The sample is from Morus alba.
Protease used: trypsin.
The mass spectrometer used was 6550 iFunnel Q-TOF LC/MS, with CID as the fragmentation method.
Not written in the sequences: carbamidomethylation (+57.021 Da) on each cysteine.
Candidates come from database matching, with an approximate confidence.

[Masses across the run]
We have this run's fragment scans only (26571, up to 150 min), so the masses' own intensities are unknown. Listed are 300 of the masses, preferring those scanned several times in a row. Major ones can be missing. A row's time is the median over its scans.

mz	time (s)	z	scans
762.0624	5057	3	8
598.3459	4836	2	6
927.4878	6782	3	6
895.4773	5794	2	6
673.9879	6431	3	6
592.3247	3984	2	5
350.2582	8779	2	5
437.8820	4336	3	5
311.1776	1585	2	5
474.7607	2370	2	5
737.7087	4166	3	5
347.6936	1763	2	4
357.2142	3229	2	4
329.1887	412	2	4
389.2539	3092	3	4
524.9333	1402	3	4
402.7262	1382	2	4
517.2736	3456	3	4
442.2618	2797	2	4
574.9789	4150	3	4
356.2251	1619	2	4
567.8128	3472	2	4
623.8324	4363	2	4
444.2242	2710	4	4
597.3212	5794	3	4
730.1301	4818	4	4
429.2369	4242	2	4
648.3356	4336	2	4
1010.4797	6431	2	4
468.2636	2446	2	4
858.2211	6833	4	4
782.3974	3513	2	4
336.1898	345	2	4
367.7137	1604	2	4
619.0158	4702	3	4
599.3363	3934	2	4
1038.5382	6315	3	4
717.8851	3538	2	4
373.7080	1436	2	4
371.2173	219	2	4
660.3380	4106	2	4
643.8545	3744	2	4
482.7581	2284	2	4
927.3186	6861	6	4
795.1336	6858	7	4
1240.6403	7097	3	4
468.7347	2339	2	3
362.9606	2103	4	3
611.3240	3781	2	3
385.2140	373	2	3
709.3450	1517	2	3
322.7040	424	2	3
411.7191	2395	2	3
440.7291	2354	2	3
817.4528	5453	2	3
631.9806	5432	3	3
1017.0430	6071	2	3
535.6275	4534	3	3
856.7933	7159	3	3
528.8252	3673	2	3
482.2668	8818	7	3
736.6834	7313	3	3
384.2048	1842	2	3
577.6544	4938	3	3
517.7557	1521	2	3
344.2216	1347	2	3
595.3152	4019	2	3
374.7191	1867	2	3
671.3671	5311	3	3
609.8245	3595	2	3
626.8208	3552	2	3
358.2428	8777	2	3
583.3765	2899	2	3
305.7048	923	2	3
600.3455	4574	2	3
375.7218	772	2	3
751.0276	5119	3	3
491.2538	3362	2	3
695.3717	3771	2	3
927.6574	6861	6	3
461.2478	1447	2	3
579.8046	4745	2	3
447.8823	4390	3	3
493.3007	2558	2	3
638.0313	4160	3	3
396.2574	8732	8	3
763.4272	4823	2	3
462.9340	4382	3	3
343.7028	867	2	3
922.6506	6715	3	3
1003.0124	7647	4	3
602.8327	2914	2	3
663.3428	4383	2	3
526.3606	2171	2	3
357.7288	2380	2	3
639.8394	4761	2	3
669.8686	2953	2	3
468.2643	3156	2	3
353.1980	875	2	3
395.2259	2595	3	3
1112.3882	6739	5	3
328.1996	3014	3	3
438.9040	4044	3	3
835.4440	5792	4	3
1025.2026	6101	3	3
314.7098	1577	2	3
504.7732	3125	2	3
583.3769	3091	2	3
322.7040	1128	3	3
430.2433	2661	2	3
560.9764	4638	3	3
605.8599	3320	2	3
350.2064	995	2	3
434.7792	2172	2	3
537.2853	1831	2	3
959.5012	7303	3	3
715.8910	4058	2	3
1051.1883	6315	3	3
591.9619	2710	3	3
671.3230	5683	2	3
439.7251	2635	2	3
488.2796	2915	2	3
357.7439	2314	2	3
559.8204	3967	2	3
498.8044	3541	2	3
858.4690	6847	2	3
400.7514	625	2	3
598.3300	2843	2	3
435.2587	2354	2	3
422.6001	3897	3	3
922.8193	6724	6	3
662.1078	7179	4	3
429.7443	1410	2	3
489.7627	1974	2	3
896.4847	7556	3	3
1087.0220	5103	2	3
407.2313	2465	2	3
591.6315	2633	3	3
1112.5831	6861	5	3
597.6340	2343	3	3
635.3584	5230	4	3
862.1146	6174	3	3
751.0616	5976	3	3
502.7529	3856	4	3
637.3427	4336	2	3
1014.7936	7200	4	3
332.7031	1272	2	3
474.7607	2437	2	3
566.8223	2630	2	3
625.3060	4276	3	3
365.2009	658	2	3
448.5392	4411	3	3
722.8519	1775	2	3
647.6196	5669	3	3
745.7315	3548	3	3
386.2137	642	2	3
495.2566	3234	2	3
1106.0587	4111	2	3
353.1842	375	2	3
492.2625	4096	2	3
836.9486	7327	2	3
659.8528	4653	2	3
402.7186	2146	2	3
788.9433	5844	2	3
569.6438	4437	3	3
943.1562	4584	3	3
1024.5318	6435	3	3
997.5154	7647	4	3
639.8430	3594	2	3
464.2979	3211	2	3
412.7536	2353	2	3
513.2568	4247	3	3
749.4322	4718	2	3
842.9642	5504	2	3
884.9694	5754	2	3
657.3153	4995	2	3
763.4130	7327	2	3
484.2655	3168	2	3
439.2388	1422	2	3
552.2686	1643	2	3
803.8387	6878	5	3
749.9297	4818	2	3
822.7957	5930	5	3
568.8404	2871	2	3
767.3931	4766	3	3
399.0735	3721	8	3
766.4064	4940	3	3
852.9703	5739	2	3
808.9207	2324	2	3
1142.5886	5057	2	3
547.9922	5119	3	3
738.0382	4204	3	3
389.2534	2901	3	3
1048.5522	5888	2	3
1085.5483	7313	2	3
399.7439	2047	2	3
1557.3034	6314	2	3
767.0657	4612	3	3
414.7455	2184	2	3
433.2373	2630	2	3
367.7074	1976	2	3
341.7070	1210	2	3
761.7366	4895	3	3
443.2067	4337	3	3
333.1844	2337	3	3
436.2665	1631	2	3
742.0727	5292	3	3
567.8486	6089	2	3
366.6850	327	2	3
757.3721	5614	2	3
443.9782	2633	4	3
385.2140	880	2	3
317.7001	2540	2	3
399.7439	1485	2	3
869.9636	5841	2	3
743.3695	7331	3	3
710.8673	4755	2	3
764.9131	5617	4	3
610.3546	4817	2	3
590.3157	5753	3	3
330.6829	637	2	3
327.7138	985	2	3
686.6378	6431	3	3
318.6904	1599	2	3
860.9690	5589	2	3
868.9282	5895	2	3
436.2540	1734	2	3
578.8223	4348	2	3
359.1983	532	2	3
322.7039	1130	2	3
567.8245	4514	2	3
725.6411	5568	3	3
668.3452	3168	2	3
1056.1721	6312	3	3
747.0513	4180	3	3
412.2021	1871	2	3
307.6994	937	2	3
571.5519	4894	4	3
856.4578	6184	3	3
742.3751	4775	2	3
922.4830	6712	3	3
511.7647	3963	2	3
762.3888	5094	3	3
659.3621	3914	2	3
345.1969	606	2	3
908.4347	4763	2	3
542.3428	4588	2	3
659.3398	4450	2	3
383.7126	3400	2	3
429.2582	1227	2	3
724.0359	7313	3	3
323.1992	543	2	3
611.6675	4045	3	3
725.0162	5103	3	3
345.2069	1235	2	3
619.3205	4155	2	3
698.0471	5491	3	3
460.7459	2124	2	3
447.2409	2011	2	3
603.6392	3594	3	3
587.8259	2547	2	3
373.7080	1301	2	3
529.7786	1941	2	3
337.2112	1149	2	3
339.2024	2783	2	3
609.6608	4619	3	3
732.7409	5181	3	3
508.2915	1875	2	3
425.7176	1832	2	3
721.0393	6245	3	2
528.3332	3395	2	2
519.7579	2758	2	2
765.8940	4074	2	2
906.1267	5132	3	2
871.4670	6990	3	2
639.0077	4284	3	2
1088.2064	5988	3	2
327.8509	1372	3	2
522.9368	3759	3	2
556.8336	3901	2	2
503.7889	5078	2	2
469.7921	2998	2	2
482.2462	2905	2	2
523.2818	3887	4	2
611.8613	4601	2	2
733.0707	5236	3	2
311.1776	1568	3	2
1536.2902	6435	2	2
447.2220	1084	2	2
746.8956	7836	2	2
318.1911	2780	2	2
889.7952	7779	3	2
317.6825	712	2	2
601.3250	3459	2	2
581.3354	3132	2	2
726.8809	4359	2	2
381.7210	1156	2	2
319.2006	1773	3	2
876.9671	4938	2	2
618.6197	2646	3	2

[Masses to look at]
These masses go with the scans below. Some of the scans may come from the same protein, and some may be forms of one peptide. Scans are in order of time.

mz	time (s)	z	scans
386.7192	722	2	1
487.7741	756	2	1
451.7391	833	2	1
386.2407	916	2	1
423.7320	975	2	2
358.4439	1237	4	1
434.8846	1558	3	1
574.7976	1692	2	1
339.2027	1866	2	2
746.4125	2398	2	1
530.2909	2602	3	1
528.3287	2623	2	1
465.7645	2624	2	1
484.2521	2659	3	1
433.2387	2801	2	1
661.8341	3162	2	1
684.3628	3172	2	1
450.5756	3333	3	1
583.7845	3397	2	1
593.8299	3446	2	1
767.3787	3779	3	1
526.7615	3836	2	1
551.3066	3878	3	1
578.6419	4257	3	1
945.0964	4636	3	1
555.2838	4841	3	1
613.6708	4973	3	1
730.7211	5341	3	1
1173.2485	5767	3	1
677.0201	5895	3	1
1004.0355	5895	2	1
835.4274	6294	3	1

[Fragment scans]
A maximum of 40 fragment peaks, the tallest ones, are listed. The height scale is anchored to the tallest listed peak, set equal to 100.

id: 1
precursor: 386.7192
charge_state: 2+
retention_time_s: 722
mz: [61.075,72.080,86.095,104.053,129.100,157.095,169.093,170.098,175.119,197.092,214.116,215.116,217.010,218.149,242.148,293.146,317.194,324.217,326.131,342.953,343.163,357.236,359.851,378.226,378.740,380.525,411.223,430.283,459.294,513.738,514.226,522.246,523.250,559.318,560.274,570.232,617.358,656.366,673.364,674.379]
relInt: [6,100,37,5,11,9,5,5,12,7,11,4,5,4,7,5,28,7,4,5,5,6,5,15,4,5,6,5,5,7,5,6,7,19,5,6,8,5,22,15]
Sequence: VNEIAAR - 99%
From: NADP-dependent oxidoreductase domain-containing protein (L484_021750, W9RWG0, Morus notabilis)
Peak assignments:
175.119 y1+ +R
317.194 y3+ +AA
430.283 y4+ +I
559.318 y5+ +E
673.364 y6+ +N
214.116 b2+ +VN
343.163 b3+ +E
197.092 b2-NH3+
326.131 b3-NH3+
72.080 immonium V
86.095 immonium L/I

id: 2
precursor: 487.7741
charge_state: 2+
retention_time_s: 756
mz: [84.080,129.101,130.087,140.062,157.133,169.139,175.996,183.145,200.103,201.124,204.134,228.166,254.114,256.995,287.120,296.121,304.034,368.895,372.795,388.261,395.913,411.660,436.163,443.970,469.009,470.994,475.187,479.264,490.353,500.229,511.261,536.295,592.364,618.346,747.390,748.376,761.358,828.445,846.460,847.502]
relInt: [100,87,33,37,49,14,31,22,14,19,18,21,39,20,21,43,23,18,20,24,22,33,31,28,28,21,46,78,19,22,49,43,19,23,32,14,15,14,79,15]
Sequence: KVETELGAK - 90%
From: Succinate dehydrogenase subunit 5 (L484_003374, W9QQ76, Morus notabilis)
Peak assignments:
388.261 y4+
618.346 y6+ +TE
747.390 y7+ +E
846.460 y8+ +V
828.445 b8+
129.101 y1-H2O+
130.087 y1-NH3+
201.124 y2-NH3+
479.264 precursor-NH3++
84.080 immonium K-NH3

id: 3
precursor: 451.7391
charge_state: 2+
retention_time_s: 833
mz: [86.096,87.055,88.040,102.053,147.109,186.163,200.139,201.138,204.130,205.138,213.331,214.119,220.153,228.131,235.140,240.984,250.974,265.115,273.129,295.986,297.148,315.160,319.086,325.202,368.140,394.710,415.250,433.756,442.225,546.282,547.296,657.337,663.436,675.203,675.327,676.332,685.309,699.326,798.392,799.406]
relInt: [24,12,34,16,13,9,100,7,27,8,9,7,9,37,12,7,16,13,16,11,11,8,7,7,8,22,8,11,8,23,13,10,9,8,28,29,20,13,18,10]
Sequence: NIEDVQGK - 90%
From: Ubiquitin receptor RAD23 (L484_004410, W9SKK2, Morus notabilis)
Peak assignments:
147.109 y1+ +K
204.130 y2+ +G
546.282 y5+ +DVQ
675.327 y6+ +E
394.710 y7++ +I
228.131 b2+ +NI
699.326 b6+
315.160 y3-NH3+
87.055 a1+
200.139 a2+
86.096 immonium L/I
88.040 immonium D
102.053 immonium E

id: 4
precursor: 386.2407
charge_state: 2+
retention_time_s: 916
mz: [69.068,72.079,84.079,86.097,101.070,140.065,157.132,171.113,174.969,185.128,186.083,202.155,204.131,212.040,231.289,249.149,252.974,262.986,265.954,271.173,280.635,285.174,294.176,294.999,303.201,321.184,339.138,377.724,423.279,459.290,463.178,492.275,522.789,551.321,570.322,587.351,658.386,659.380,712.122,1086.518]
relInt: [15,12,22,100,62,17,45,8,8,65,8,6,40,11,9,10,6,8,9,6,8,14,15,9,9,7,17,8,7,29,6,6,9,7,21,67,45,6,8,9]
Sequence: IAQGVVGK - 95%
From: Inosine-5'-monophosphate dehydrogenase (L484_019247, W9RD41, Morus notabilis)
Peak assignments:
204.131 y2+ +GK
303.201 y3+ +V
459.290 y5+ +GV
587.351 y6+ +Q
294.176 y6++
658.386 y7+ +A
185.128 b2+ +IA
570.322 y6-NH3+
321.184 y7-NH3++
551.321 b6-NH3+
157.132 a2+
377.724 precursor-NH3++
72.079 immonium V
84.079 immonium K-NH3
86.097 immonium L/I
101.070 immonium Q

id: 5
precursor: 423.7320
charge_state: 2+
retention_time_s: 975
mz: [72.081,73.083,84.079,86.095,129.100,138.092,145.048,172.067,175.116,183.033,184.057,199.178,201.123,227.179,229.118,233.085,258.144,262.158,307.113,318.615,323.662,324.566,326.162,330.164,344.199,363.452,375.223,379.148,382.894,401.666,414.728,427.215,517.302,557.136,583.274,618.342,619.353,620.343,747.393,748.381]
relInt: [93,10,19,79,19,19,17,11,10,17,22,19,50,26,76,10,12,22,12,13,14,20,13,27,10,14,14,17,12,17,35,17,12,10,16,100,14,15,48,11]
Sequence: VETELGAK - 80%
From: Succinate dehydrogenase subunit 5 (L484_003374, W9QQ76, Morus notabilis), if the peptide is right
Peak assignments:
517.302 y5+
618.342 y6+ +T
747.393 y7+ +E
229.118 b2+ +VE
330.164 b3+ +T
258.144 y3-NH3+
201.123 a2+
414.728 precursor-H2O++
72.081 immonium V
86.095 immonium L/I
73.083 immonium V 13C

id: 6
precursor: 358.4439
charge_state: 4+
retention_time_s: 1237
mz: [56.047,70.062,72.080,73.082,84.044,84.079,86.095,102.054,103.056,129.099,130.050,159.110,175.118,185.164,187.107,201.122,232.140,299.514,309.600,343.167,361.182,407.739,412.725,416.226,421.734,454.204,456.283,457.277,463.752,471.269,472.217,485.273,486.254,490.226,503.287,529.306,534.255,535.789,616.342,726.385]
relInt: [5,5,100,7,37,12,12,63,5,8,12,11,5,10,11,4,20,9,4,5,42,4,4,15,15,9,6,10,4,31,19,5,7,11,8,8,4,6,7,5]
Sequence: KEEVKVEVEEGR - 99%
From: Uncharacterized protein (L484_000338, W9T1P1, Morus notabilis)
Peak assignments:
175.118 y1+ +R
232.140 y2+ +G
361.182 y3+ +E
490.226 y4+ +E
486.254 b4+
421.734 b7++ +KVE
471.269 b8++ +V
535.789 b9++ +E
472.217 y4-H2O+
412.725 b7-H2O++
456.283 internal-EVKV
72.080 immonium V
84.044 immonium E-H2O
102.054 immonium E
73.082 immonium V 13C
103.056 immonium E 13C

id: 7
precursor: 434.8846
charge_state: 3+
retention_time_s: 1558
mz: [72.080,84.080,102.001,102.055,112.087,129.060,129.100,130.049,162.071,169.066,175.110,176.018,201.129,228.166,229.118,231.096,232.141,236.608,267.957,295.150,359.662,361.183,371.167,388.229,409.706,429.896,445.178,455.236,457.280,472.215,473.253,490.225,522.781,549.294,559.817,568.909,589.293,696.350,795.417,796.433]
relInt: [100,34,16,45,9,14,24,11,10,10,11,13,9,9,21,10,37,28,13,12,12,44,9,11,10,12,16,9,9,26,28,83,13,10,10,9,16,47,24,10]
Relative to scan 6, this peptide measures about 128.11 Da lighter. Shared peaks include that scan's y2+, y3+ and y4+.
Sequence: EEVKVEVEEGR - 90%
From: Uncharacterized protein (L484_000338, W9T1P1, Morus notabilis)
Peak assignments:
232.141 y2+ +GR
361.183 y3+ +E
490.225 y4+ +E
589.293 y5+ +V
295.150 y5++
473.253 y8++ +KVE
472.215 y4-H2O+
236.608 y4-H2O++
696.350 b6-H2O+
795.417 b7-H2O+
102.055 a1+
231.096 a2+
229.118 internal-EV
72.080 immonium V
84.080 immonium K-NH3
112.087 immonium R-NH3

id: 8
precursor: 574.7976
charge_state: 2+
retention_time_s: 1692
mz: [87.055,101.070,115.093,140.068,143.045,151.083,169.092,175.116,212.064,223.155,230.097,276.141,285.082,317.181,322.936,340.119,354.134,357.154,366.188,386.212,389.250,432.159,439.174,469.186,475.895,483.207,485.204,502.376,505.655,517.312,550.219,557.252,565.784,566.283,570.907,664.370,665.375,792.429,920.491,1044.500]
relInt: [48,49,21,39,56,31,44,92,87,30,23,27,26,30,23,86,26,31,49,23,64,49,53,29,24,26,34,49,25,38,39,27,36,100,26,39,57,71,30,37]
Sequence: NNQQFQTLR - 99%
From: Ubiquitin receptor RAD23 (L484_004410, W9SKK2, Morus notabilis)
Peak assignments:
175.116 y1+ +R
389.250 y3+ +TL
517.312 y4+ +Q
664.370 y5+ +F
792.429 y6+ +Q
920.491 y7+ +Q
357.154 b3+ +NNQ
485.204 b4+ +Q
212.064 b2-NH3+
340.119 b3-NH3+
87.055 a1+
565.784 precursor-H2O++
566.283 precursor-NH3++
101.070 immonium Q

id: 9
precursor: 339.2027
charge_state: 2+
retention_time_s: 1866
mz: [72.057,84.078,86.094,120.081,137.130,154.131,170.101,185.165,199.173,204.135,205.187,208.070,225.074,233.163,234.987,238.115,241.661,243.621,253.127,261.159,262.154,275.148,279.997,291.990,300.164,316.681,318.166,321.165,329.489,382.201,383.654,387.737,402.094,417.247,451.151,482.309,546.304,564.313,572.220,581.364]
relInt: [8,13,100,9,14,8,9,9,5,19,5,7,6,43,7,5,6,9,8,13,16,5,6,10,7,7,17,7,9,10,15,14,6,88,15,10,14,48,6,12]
Sequence: unknown

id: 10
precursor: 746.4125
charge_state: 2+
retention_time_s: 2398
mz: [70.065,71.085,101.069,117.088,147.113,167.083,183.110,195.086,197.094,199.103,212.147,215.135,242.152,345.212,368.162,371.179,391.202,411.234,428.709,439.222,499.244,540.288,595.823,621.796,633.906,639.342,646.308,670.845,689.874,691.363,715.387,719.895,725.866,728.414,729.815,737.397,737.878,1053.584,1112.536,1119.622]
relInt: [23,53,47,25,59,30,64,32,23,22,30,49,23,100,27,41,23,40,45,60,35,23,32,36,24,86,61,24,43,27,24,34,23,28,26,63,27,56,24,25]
Sequence: ITSHPLQELQPTK - 99%
From: ERBB-3 BINDING PROTEIN 1 (L484_012024, W9R290, Morus notabilis)
Peak assignments:
147.113 y1+ +K
345.212 y3+ +PT
715.387 y6+ +ELQ
1053.584 y9+ +PLQ
595.823 y10++ +H
639.342 y11++ +S
689.874 y12++ +T
215.135 b2+ +IT
439.222 b4+ +SH
411.234 a4+
737.397 precursor-H2O++
737.878 precursor-NH3++
499.244 internal-QELQ
70.065 immonium P
101.069 immonium Q

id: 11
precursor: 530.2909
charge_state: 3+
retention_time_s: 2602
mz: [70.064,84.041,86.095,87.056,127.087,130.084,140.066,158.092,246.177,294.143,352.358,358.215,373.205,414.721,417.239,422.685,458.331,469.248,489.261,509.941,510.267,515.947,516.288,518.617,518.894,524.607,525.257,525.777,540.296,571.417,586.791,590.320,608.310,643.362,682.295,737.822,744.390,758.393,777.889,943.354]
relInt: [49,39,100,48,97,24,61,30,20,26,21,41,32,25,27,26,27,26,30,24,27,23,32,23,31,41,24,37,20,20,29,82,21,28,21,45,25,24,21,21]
Sequence: FRLPENAK[Carbamyl]TDQVK - 90%
From: Uncharacterized protein (L484_000338, W9T1P1, Morus notabilis)
Peak assignments:
246.177 y2+ +VK
489.261 y4+ +DQ
590.320 y5+ +T
586.791 y10++
643.362 b5+
414.721 b7++ +NA
608.310 b10++ +K[Carbamyl]TD
130.084 y1-NH3+
744.390 y6-NH3+
524.607 precursor-NH3+++
70.064 immonium P
86.095 immonium L/I
87.056 immonium N

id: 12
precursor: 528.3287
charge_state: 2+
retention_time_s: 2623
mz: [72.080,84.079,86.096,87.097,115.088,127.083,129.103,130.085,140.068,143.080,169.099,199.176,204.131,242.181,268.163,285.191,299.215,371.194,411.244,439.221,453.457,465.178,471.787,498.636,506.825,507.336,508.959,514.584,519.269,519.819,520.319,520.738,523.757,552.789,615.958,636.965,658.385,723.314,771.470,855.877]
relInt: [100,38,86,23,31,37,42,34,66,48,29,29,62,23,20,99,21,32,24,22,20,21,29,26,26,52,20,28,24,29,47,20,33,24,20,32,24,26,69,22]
Sequence: LK[Carbamyl]IAQGVVGK - 40%
From: Inosine-5'-monophosphate dehydrogenase (L484_019247, W9RD41, Morus notabilis), if the peptide is right
Peak assignments:
204.131 y2+ +GK
658.385 y7+
771.470 y8+ +I
471.787 y9++ +K[Carbamyl]
285.191 b2+ +LK[Carbamyl]
129.103 y1-H2O+
130.085 y1-NH3+
268.163 b2-NH3+
519.819 precursor-NH3++
72.080 immonium V
84.079 immonium K-NH3
86.096 immonium L/I

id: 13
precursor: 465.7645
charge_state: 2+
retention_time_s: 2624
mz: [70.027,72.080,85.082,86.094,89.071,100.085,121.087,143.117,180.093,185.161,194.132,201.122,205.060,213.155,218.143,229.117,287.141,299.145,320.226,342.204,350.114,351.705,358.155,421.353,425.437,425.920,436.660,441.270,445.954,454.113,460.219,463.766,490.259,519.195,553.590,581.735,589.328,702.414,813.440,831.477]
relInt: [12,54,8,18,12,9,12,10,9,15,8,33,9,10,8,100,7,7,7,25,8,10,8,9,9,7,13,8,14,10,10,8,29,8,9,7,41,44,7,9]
Sequence: VEIVSIDR - 80%
From: Agmatine coumaroyltransferase (L484_021032, W9QTK2, Morus notabilis), if the peptide is right
Peak assignments:
490.259 y4+
589.328 y5+ +V
702.414 y6+ +I
351.705 y6++
229.117 b2+ +VE
342.204 b3+ +I
441.270 b4+ +V
813.440 y7-H2O+
201.122 a2+
72.080 immonium V
86.094 immonium L/I

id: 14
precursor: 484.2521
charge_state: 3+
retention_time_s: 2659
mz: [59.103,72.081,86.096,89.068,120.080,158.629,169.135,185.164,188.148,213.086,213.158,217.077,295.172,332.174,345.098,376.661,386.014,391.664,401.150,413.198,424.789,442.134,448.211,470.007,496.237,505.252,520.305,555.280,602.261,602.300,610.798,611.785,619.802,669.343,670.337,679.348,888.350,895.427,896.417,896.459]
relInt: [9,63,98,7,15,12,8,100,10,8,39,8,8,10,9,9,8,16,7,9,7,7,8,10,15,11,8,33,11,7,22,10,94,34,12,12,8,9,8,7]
Sequence: LVETLTDNDFRK - 90%
From: NADP-dependent oxidoreductase domain-containing protein (L484_021750, W9RWG0, Morus notabilis)
Peak assignments:
679.348 y5+
895.427 y7+ +TD
448.211 y7++
555.280 y9++ +TL
619.802 y10++ +E
669.343 y11++ +V
213.158 b2+ +LV
496.237 y8-NH3++
610.798 y10-H2O++
185.164 a2+
72.081 immonium V
86.096 immonium L/I
120.080 immonium F

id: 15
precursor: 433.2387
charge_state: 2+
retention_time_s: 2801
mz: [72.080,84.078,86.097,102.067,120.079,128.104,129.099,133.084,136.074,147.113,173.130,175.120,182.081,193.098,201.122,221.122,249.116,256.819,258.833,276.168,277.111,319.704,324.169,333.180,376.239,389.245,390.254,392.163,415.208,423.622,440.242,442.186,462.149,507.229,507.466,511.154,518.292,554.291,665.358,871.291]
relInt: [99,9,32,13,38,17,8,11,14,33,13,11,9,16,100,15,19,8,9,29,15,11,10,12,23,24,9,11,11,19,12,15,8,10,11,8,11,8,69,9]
Sequence: VTFELTR - 90%
From: Agmatine coumaroyltransferase (L484_021032, W9QTK2, Morus notabilis)
Peak assignments:
175.120 y1+ +R
276.168 y2+ +T
389.245 y3+ +L
518.292 y4+ +E
665.358 y5+ +F
333.180 y5++
201.122 b2+ +VT
173.130 a2+
72.080 immonium V
86.097 immonium L/I
120.079 immonium F

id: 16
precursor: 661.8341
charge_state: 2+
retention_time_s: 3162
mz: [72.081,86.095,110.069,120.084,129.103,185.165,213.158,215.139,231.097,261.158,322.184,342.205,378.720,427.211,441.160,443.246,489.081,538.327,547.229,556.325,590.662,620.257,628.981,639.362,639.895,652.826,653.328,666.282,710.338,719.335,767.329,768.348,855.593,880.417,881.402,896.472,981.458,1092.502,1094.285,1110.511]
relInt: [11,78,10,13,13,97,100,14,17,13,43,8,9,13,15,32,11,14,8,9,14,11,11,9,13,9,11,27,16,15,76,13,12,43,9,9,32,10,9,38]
Sequence: LVETLTDNDFR - 99%
From: NADP-dependent oxidoreductase domain-containing protein (L484_021750, W9RWG0, Morus notabilis)
Peak assignments:
322.184 y2+ +FR
666.282 y5+ +DND
767.329 y6+ +T
880.417 y7+ +L
981.458 y8+ +T
1110.511 y9+ +E
213.158 b2+ +LV
342.205 b3+ +E
443.246 b4+ +T
556.325 b5+ +L
1092.502 y9-H2O+
538.327 b5-H2O+
639.362 b6-H2O+
185.165 a2+
652.826 precursor-H2O++
653.328 precursor-NH3++
215.139 internal-TL
231.097 internal-ET
72.081 immonium V
86.095 immonium L/I

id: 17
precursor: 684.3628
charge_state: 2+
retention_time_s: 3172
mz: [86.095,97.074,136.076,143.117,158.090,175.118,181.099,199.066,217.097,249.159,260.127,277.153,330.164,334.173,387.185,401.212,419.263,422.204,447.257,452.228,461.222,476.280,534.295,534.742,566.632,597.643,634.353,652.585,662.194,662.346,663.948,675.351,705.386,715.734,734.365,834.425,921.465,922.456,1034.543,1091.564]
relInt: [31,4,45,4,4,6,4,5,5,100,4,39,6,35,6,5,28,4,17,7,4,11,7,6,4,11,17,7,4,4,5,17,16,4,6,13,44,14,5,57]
Sequence: YIGLSEASASTIR - 99%
From: NADP-dependent oxidoreductase domain-containing protein (L484_021750, W9RWG0, Morus notabilis)
Peak assignments:
175.118 y1+ +R
476.280 y4+ +STI
634.353 y6+ +SA
705.386 y7+ +A
834.425 y8+ +E
921.465 y9+ +S
1034.543 y10+ +L
1091.564 y11+ +G
277.153 b2+ +YI
334.173 b3+ +G
447.257 b4+ +L
534.295 b5+ +S
734.365 b7+ +EA
158.090 y1-NH3+
452.228 y9-H2O++
249.159 a2+
419.263 a4+
675.351 precursor-H2O++
330.164 internal-LSE
387.185 internal-GLSE
86.095 immonium L/I
136.076 immonium Y

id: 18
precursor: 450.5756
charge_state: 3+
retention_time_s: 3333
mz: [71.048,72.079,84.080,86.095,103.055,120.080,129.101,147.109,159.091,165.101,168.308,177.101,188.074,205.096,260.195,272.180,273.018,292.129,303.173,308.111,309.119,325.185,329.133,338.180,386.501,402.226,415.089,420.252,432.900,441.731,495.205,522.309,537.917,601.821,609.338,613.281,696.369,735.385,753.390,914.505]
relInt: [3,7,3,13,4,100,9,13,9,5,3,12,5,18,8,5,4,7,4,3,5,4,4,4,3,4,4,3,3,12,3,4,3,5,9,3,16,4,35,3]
Sequence: FCKPNLIWSGK - 85%
From: Phosphoserine aminotransferase (L484_026578, W9SMR2, Morus notabilis)
Peak assignments:
914.505 y8+
601.821 y10++ +CK
308.111 b2+ +FC
129.101 y1-H2O+
325.185 internal-PNL
84.080 immonium K-NH3
86.095 immonium L/I
120.080 immonium F
159.091 immonium W
Likely co-fragmented peptide: FGSYWIK, 2+, precursor 450.74. Ions: b2+ 205.096, y2+ 260.195, b3+ 292.129, y4+ 609.338, y5+ 696.369, y6+ 753.390

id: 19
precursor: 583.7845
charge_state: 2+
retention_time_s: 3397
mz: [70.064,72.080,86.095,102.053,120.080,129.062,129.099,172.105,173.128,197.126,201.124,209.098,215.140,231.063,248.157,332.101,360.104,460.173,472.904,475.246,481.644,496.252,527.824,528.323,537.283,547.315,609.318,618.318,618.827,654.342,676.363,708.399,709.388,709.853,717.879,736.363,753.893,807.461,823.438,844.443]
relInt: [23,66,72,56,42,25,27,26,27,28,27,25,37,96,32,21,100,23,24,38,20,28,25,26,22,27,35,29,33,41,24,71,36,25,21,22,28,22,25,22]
Sequence: DDEVVDFVTK - 99%
From: Inosine-5'-monophosphate dehydrogenase (L484_019247, W9RD41, Morus notabilis)
Peak assignments:
248.157 y2+ +TK
609.318 y5+ +DFV
708.399 y6+ +V
807.461 y7+ +V
231.063 b2+ +DD
360.104 b3+ +E
72.080 immonium V
120.080 immonium F

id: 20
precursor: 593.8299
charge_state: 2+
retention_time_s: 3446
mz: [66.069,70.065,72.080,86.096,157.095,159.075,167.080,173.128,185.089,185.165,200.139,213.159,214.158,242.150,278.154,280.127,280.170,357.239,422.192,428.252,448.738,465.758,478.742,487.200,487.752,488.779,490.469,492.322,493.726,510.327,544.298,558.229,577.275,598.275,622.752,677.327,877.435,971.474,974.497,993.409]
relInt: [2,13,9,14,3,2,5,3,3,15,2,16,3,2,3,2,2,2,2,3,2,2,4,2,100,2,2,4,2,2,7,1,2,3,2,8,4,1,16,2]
Sequence: VLPSIGNEVMK - 99%
From: Prohibitin (L484_017655, W9S8G3, Morus notabilis)
Peak assignments:
278.154 y2+ +MK
677.327 y6+
877.435 y8+ +SI
974.497 y9+ +P
487.752 y9++
544.298 y10++ +L
213.159 b2+ +VL
510.327 b5+ +PSI
478.742 y9-H2O++
492.322 b5-H2O+
185.165 a2+
70.065 immonium P
72.080 immonium V
86.096 immonium L/I

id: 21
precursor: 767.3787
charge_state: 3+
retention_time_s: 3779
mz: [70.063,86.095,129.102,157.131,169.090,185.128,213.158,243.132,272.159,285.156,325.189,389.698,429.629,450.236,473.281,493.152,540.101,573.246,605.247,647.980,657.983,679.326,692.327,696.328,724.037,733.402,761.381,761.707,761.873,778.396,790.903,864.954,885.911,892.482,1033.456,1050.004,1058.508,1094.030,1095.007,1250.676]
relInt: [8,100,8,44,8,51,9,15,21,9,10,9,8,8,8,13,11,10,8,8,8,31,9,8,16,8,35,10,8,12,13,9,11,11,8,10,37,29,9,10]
Sequence: IASADDFDSKPYVLVTESGSAK - 90%
From: Inosine-5'-monophosphate dehydrogenase (L484_019247, W9RD41, Morus notabilis)
Peak assignments:
679.326 y7+
778.396 y8+ +V
389.698 y8++
1250.676 y12+
733.402 y14++ +SK
790.903 y15++ +D
1058.508 y20++
1094.030 y21++ +A
185.128 b2+ +IA
272.159 b3+ +S
573.246 b6+ +ADD
761.873 b14++
129.102 y1-H2O+
1050.004 y20-NH3++
325.189 b4-H2O+
1033.456 b10-NH3+
696.328 b13-H2O++
157.131 a2+
761.381 precursor-H2O+++
761.707 precursor-NH3+++
213.158 internal-VL
70.063 immonium P
86.095 immonium L/I

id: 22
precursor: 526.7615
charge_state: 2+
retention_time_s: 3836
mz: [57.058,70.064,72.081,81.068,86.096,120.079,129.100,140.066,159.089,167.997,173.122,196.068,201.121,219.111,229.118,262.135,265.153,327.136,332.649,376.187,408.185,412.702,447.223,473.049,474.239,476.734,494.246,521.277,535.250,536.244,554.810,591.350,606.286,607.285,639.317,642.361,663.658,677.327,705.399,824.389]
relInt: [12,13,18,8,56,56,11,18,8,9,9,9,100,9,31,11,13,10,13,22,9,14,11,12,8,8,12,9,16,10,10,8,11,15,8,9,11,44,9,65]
Sequence: DLFAASWDK - 90%
From: Succinate dehydrogenase subunit 5 (L484_003374, W9QQ76, Morus notabilis)
Peak assignments:
262.135 y2+ +DK
535.250 y4+ +SW
606.286 y5+ +A
677.327 y6+ +A
824.389 y7+ +F
412.702 y7++
229.118 b2+ +DL
376.187 b3+ +F
447.223 b4+ +A
129.100 y1-H2O+
201.121 a2+
219.111 internal-FA
86.096 immonium L/I
120.079 immonium F

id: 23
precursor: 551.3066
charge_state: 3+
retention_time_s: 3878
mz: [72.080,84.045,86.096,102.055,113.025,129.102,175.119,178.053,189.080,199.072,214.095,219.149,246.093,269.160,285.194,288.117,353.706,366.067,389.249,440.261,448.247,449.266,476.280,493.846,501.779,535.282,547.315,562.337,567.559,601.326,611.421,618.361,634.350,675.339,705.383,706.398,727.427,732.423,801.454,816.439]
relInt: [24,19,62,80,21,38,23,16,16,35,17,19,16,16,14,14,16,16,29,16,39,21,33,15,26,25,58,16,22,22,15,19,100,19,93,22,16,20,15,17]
Compared with scan 17, this peptide measures about 284.19 Da heavier. Shared peaks include that scan's y1+, y4+, y6+ and y7+. Shifted by that mass: that scan's b3+ to 618.361 (b5+ here).
Sequence: IK[Carbamyl]YIGLSEASASTIR - 75%; or [Carbamyl]-IKYIGLSEASASTIR - 15%
From: NADP-dependent oxidoreductase domain-containing protein (L484_021750, W9RWG0, Morus notabilis)
Peak assignments under the best match:
175.119 y1+ +R
389.249 y3+ +TI
476.280 y4+ +S
547.315 y5+ +A
634.350 y6+ +S
705.383 y7+ +A
285.194 b2+ +IK[Carbamyl]
448.247 b3+ +Y
618.361 b5+ +IG
601.326 b5-NH3+
801.454 b7-NH3+
288.117 internal-SEA
84.045 immonium E-H2O
86.096 immonium L/I
102.055 immonium E

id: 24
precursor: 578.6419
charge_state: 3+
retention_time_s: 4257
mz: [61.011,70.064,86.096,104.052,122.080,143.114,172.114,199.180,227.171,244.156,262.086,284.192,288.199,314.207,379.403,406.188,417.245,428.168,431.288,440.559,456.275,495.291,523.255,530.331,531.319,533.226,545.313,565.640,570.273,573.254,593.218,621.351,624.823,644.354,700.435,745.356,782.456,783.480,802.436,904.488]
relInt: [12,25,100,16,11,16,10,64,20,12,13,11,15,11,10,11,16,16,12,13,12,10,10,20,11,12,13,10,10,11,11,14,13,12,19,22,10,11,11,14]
Sequence: LISDATASAGM[Oxidation]GLIELR - 90%
From: Prohibitin (L484_017655, W9S8G3, Morus notabilis)
Peak assignments:
288.199 y2+ +LR
417.245 y3+ +E
530.331 y4+ +I
700.435 y6+ +GL
904.488 y8+ +GM[Oxidation]
227.171 b2+ +LI
314.207 b3+ +S
745.356 y15-H2O++
199.180 a2+
262.086 internal-GM[Oxidation]G
86.096 immonium L/I
104.052 immonium M

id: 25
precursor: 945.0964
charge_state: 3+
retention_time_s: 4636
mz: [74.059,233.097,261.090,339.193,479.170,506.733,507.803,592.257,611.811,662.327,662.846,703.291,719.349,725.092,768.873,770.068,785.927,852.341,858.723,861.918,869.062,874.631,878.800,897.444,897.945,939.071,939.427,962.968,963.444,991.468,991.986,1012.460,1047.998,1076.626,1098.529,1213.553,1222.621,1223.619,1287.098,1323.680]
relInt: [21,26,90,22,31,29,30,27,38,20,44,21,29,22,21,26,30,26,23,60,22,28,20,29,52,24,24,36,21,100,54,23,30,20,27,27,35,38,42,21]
Sequence: none found

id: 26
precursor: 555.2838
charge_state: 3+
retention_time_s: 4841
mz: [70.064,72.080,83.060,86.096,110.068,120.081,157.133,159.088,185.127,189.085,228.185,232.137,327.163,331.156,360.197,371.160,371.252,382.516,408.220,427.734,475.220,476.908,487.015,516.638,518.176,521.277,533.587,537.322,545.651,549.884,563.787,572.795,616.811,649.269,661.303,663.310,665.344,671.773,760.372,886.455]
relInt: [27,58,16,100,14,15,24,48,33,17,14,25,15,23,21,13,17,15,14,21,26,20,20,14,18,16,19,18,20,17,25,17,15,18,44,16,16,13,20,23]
Sequence: ALFTSPSISVWDQGR - 99%
From: glucan endo-1,3-beta-D-glucosidase (V5XWU1, Morus alba)
Peak assignments:
232.137 y2+ +GR
360.197 y3+ +Q
475.220 y4+ +D
661.303 y5+ +W
331.156 y5++
760.372 y6+ +V
572.795 y10++
185.127 b2+ +AL
563.787 y10-H2O++
886.455 b9-H2O+
157.133 a2+
189.085 internal-TS
70.064 immonium P
72.080 immonium V
86.096 immonium L/I
120.081 immonium F
159.088 immonium W

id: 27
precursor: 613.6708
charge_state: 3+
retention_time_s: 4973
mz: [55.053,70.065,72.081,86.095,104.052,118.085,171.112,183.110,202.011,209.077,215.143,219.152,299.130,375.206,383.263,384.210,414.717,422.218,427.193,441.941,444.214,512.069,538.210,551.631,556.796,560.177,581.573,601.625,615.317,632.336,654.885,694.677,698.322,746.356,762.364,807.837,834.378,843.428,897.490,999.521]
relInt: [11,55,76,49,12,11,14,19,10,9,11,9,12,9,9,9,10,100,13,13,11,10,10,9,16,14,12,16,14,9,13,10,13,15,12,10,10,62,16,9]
Sequence: GSNIELILGVPNSELQR - 90%
From: glucan endo-1,3-beta-D-glucosidase (V5XWU1, Morus alba)
Peak assignments:
632.336 y5+
843.428 y7+ +PN
422.218 y7++
999.521 y9+ +GV
556.796 y10++ +L
897.490 b9+
615.317 y5-NH3+
171.112 internal-LG
383.263 internal-ILGV
70.065 immonium P
72.081 immonium V
86.095 immonium L/I

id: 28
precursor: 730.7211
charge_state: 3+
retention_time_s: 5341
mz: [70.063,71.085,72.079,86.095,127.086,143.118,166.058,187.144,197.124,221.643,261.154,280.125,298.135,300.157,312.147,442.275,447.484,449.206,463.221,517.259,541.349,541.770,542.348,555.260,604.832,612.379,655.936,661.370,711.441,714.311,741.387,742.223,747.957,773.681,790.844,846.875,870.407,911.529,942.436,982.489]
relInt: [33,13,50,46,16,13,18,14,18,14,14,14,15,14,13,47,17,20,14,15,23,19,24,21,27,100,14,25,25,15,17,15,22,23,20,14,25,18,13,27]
Sequence: AVDYLYSGIPEAAEVAVPVAR - 90%
From: Ubiquitin receptor RAD23 (L484_004410, W9SKK2, Morus notabilis)
Peak assignments:
442.275 y4+
221.643 y4++
541.349 y5+ +V
612.379 y6+ +A
711.441 y7+ +V
911.529 y9+ +AE
604.832 y12++ +PEA
661.370 y13++ +I
449.206 b4+
982.489 b9+
143.118 a2+
300.157 internal-AEV
70.063 immonium P
72.079 immonium V
86.095 immonium L/I

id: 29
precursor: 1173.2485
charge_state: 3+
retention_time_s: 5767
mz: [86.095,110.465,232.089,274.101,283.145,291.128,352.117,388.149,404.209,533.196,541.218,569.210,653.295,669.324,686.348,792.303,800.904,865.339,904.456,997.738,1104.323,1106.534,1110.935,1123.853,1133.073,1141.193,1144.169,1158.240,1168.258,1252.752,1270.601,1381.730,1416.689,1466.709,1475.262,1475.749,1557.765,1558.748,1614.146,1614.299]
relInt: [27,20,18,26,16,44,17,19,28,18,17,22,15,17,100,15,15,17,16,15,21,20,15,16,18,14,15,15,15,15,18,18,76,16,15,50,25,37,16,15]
Sequence: none found

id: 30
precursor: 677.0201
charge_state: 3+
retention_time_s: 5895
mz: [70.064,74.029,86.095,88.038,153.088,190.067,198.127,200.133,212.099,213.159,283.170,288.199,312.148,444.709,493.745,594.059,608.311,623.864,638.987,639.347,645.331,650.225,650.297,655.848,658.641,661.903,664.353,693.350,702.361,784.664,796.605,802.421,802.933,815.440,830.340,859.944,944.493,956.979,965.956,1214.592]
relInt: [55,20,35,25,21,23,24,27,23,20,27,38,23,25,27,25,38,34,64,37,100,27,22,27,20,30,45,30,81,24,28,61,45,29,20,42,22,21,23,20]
Sequence: GGPVDPQTLVVELGPMEIR, carrying a sodium ion in place of a proton (+21.982 Da) at an undetermined site - 40%
From: alpha-mannosidase (L484_008682, W9R0T3, Morus notabilis), if the peptide is right
Peak assignments:
288.199 y2+ +IR
645.331 y5+ +PME
702.361 y6+ +G
815.440 y7+ +L
639.347 y11++
802.421 y14++ +PQT
859.944 y15++ +D
212.099 b3+ +GGP
1214.592 b12+
70.064 immonium P
86.095 immonium L/I
88.038 immonium D

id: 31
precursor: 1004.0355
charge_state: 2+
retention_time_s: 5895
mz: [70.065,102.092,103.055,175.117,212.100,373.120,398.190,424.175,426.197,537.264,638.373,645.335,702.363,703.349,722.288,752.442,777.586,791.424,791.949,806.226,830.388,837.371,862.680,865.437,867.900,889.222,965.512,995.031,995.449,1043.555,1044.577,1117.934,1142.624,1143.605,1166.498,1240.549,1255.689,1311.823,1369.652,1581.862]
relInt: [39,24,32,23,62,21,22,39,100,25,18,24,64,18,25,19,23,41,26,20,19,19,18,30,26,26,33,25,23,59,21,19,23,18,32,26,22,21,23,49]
Sequence: GGPVDPQTLVVELGPMEIR - 90%
From: alpha-mannosidase (L484_008682, W9R0T3, Morus notabilis)
Peak assignments:
175.117 y1+ +R
645.335 y5+
702.363 y6+ +G
1043.555 y9+ +VEL
1142.624 y10+ +V
1255.689 y11+ +L
1581.862 y14+ +PQT
791.424 y14++
212.100 b3+ +GGP
426.197 b5+ +VD
865.437 b9+
995.031 precursor-H2O++
537.264 internal-PVDPQ
70.065 immonium P

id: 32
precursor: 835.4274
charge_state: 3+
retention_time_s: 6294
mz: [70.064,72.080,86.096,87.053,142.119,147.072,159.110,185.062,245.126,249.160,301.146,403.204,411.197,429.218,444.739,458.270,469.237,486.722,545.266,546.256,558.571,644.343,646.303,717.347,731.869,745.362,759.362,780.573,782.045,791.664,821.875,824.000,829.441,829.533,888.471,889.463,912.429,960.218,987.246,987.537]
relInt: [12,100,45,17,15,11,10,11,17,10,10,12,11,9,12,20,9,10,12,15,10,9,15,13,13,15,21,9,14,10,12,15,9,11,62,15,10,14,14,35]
Sequence: LTDASSAASWVQSNVVPFWPSVR - 90%
From: glucan endo-1,3-beta-D-glucosidase (V5XWU1, Morus alba)
Peak assignments:
458.270 y4+
644.343 y5+ +W
888.471 y7+ +PF
444.739 y7++
987.537 y8+ +V
646.303 b7+
717.347 b8+ +A
245.126 internal-PF
70.064 immonium P
72.080 immonium V
86.096 immonium L/I

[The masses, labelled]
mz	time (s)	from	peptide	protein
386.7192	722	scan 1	VNEIAAR	NADP-dependent oxidoreductase domain-containing protein (W9RWG0)
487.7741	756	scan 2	KVETELGAK	Succinate dehydrogenase subunit 5 (W9QQ76)
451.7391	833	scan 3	NIEDVQGK	Ubiquitin receptor RAD23 (W9SKK2)
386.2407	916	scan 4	IAQGVVGK	Inosine-5'-monophosphate dehydrogenase (W9RD41)
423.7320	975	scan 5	VETELGAK (uncertain)	Succinate dehydrogenase subunit 5 (W9QQ76), if the peptide is right
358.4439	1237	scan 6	KEEVKVEVEEGR	Uncharacterized protein (W9T1P1)
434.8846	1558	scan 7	EEVKVEVEEGR	Uncharacterized protein (W9T1P1)
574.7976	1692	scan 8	NNQQFQTLR	Ubiquitin receptor RAD23 (W9SKK2)
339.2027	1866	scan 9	unlabelled	-
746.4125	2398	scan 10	ITSHPLQELQPTK	ERBB-3 BINDING PROTEIN 1 (W9R290)
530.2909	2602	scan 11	FRLPENAK[Carbamyl]TDQVK	Uncharacterized protein (W9T1P1)
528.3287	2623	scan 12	LK[Carbamyl]IAQGVVGK (only a guess)	Inosine-5'-monophosphate dehydrogenase (W9RD41), if the peptide is right
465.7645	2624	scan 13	VEIVSIDR (uncertain)	Agmatine coumaroyltransferase (W9QTK2), if the peptide is right
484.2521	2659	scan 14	LVETLTDNDFRK	NADP-dependent oxidoreductase domain-containing protein (W9RWG0)
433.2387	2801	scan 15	VTFELTR	Agmatine coumaroyltransferase (W9QTK2)
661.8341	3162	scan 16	LVETLTDNDFR	NADP-dependent oxidoreductase domain-containing protein (W9RWG0)
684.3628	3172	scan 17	YIGLSEASASTIR	NADP-dependent oxidoreductase domain-containing protein (W9RWG0)
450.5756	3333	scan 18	FCKPNLIWSGK	Phosphoserine aminotransferase (W9SMR2)
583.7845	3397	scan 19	DDEVVDFVTK	Inosine-5'-monophosphate dehydrogenase (W9RD41)
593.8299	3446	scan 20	VLPSIGNEVMK	Prohibitin (W9S8G3)
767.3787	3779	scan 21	IASADDFDSKPYVLVTESGSAK	Inosine-5'-monophosphate dehydrogenase (W9RD41)
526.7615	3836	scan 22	DLFAASWDK	Succinate dehydrogenase subunit 5 (W9QQ76)
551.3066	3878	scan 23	IK[Carbamyl]YIGLSEASASTIR (site uncertain)	NADP-dependent oxidoreductase domain-containing protein (W9RWG0)
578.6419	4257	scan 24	LISDATASAGM[Oxidation]GLIELR	Prohibitin (W9S8G3)
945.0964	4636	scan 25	unlabelled	-
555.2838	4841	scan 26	ALFTSPSISVWDQGR	glucan endo-1,3-beta-D-glucosidase (V5XWU1)
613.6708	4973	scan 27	GSNIELILGVPNSELQR	glucan endo-1,3-beta-D-glucosidase (V5XWU1)
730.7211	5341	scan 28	AVDYLYSGIPEAAEVAVPVAR	Ubiquitin receptor RAD23 (W9SKK2)
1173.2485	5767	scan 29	unlabelled	-
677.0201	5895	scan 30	GGPVDPQTLVVELGPMEIR with a sodium ion in place of a proton (+21.982 Da); the site is not settled (only a guess)	alpha-mannosidase (W9R0T3), if the peptide is right
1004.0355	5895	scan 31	GGPVDPQTLVVELGPMEIR	alpha-mannosidase (W9R0T3)
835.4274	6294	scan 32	LTDASSAASWVQSNVVPFWPSVR	glucan endo-1,3-beta-D-glucosidase (V5XWU1)

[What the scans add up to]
- Scans 1, 14, 16, 17 and 23: 5 peptides of NADP-dependent oxidoreductase domain-containing protein (L484_021750, W9RWG0, Morus notabilis). These scans cover residues 178-192, 246-257 and 277-283 of its 369 residues.
- Scans 2 and 22: 2 peptides of Succinate dehydrogenase subunit 5 (L484_003374, W9QQ76, Morus notabilis). These scans cover residues 94-102 and 197-205 of its 240 residues. Scan 5 may belong here too.
- Scans 3, 8 and 28: 3 peptides of Ubiquitin receptor RAD23 (L484_004410, W9SKK2, Morus notabilis). These scans cover residues 29-36, 231-251 and 301-309 of its 421 residues.
- Scans 4, 19 and 21: 3 peptides of Inosine-5'-monophosphate dehydrogenase (L484_019247, W9RD41, Morus notabilis). These scans cover residues 120-141, 200-209 and 425-432 of its 500 residues. Scan 12 may belong here too.
- Scans 6, 7 and 11: 3 peptides of Uncharacterized protein (L484_000338, W9T1P1, Morus notabilis). These scans cover residues 73-84 and 117-129 of its 161 residues.
- Scans 20 and 24: 2 peptides of Prohibitin (L484_017655, W9S8G3, Morus notabilis). These scans cover residues 123-133 and 228-244 of its 279 residues.
- Scans 26, 27 and 32: 3 peptides of glucan endo-1,3-beta-D-glucosidase (V5XWU1, Morus alba). These scans cover residues 71-110 and 218-232 of its 342 residues.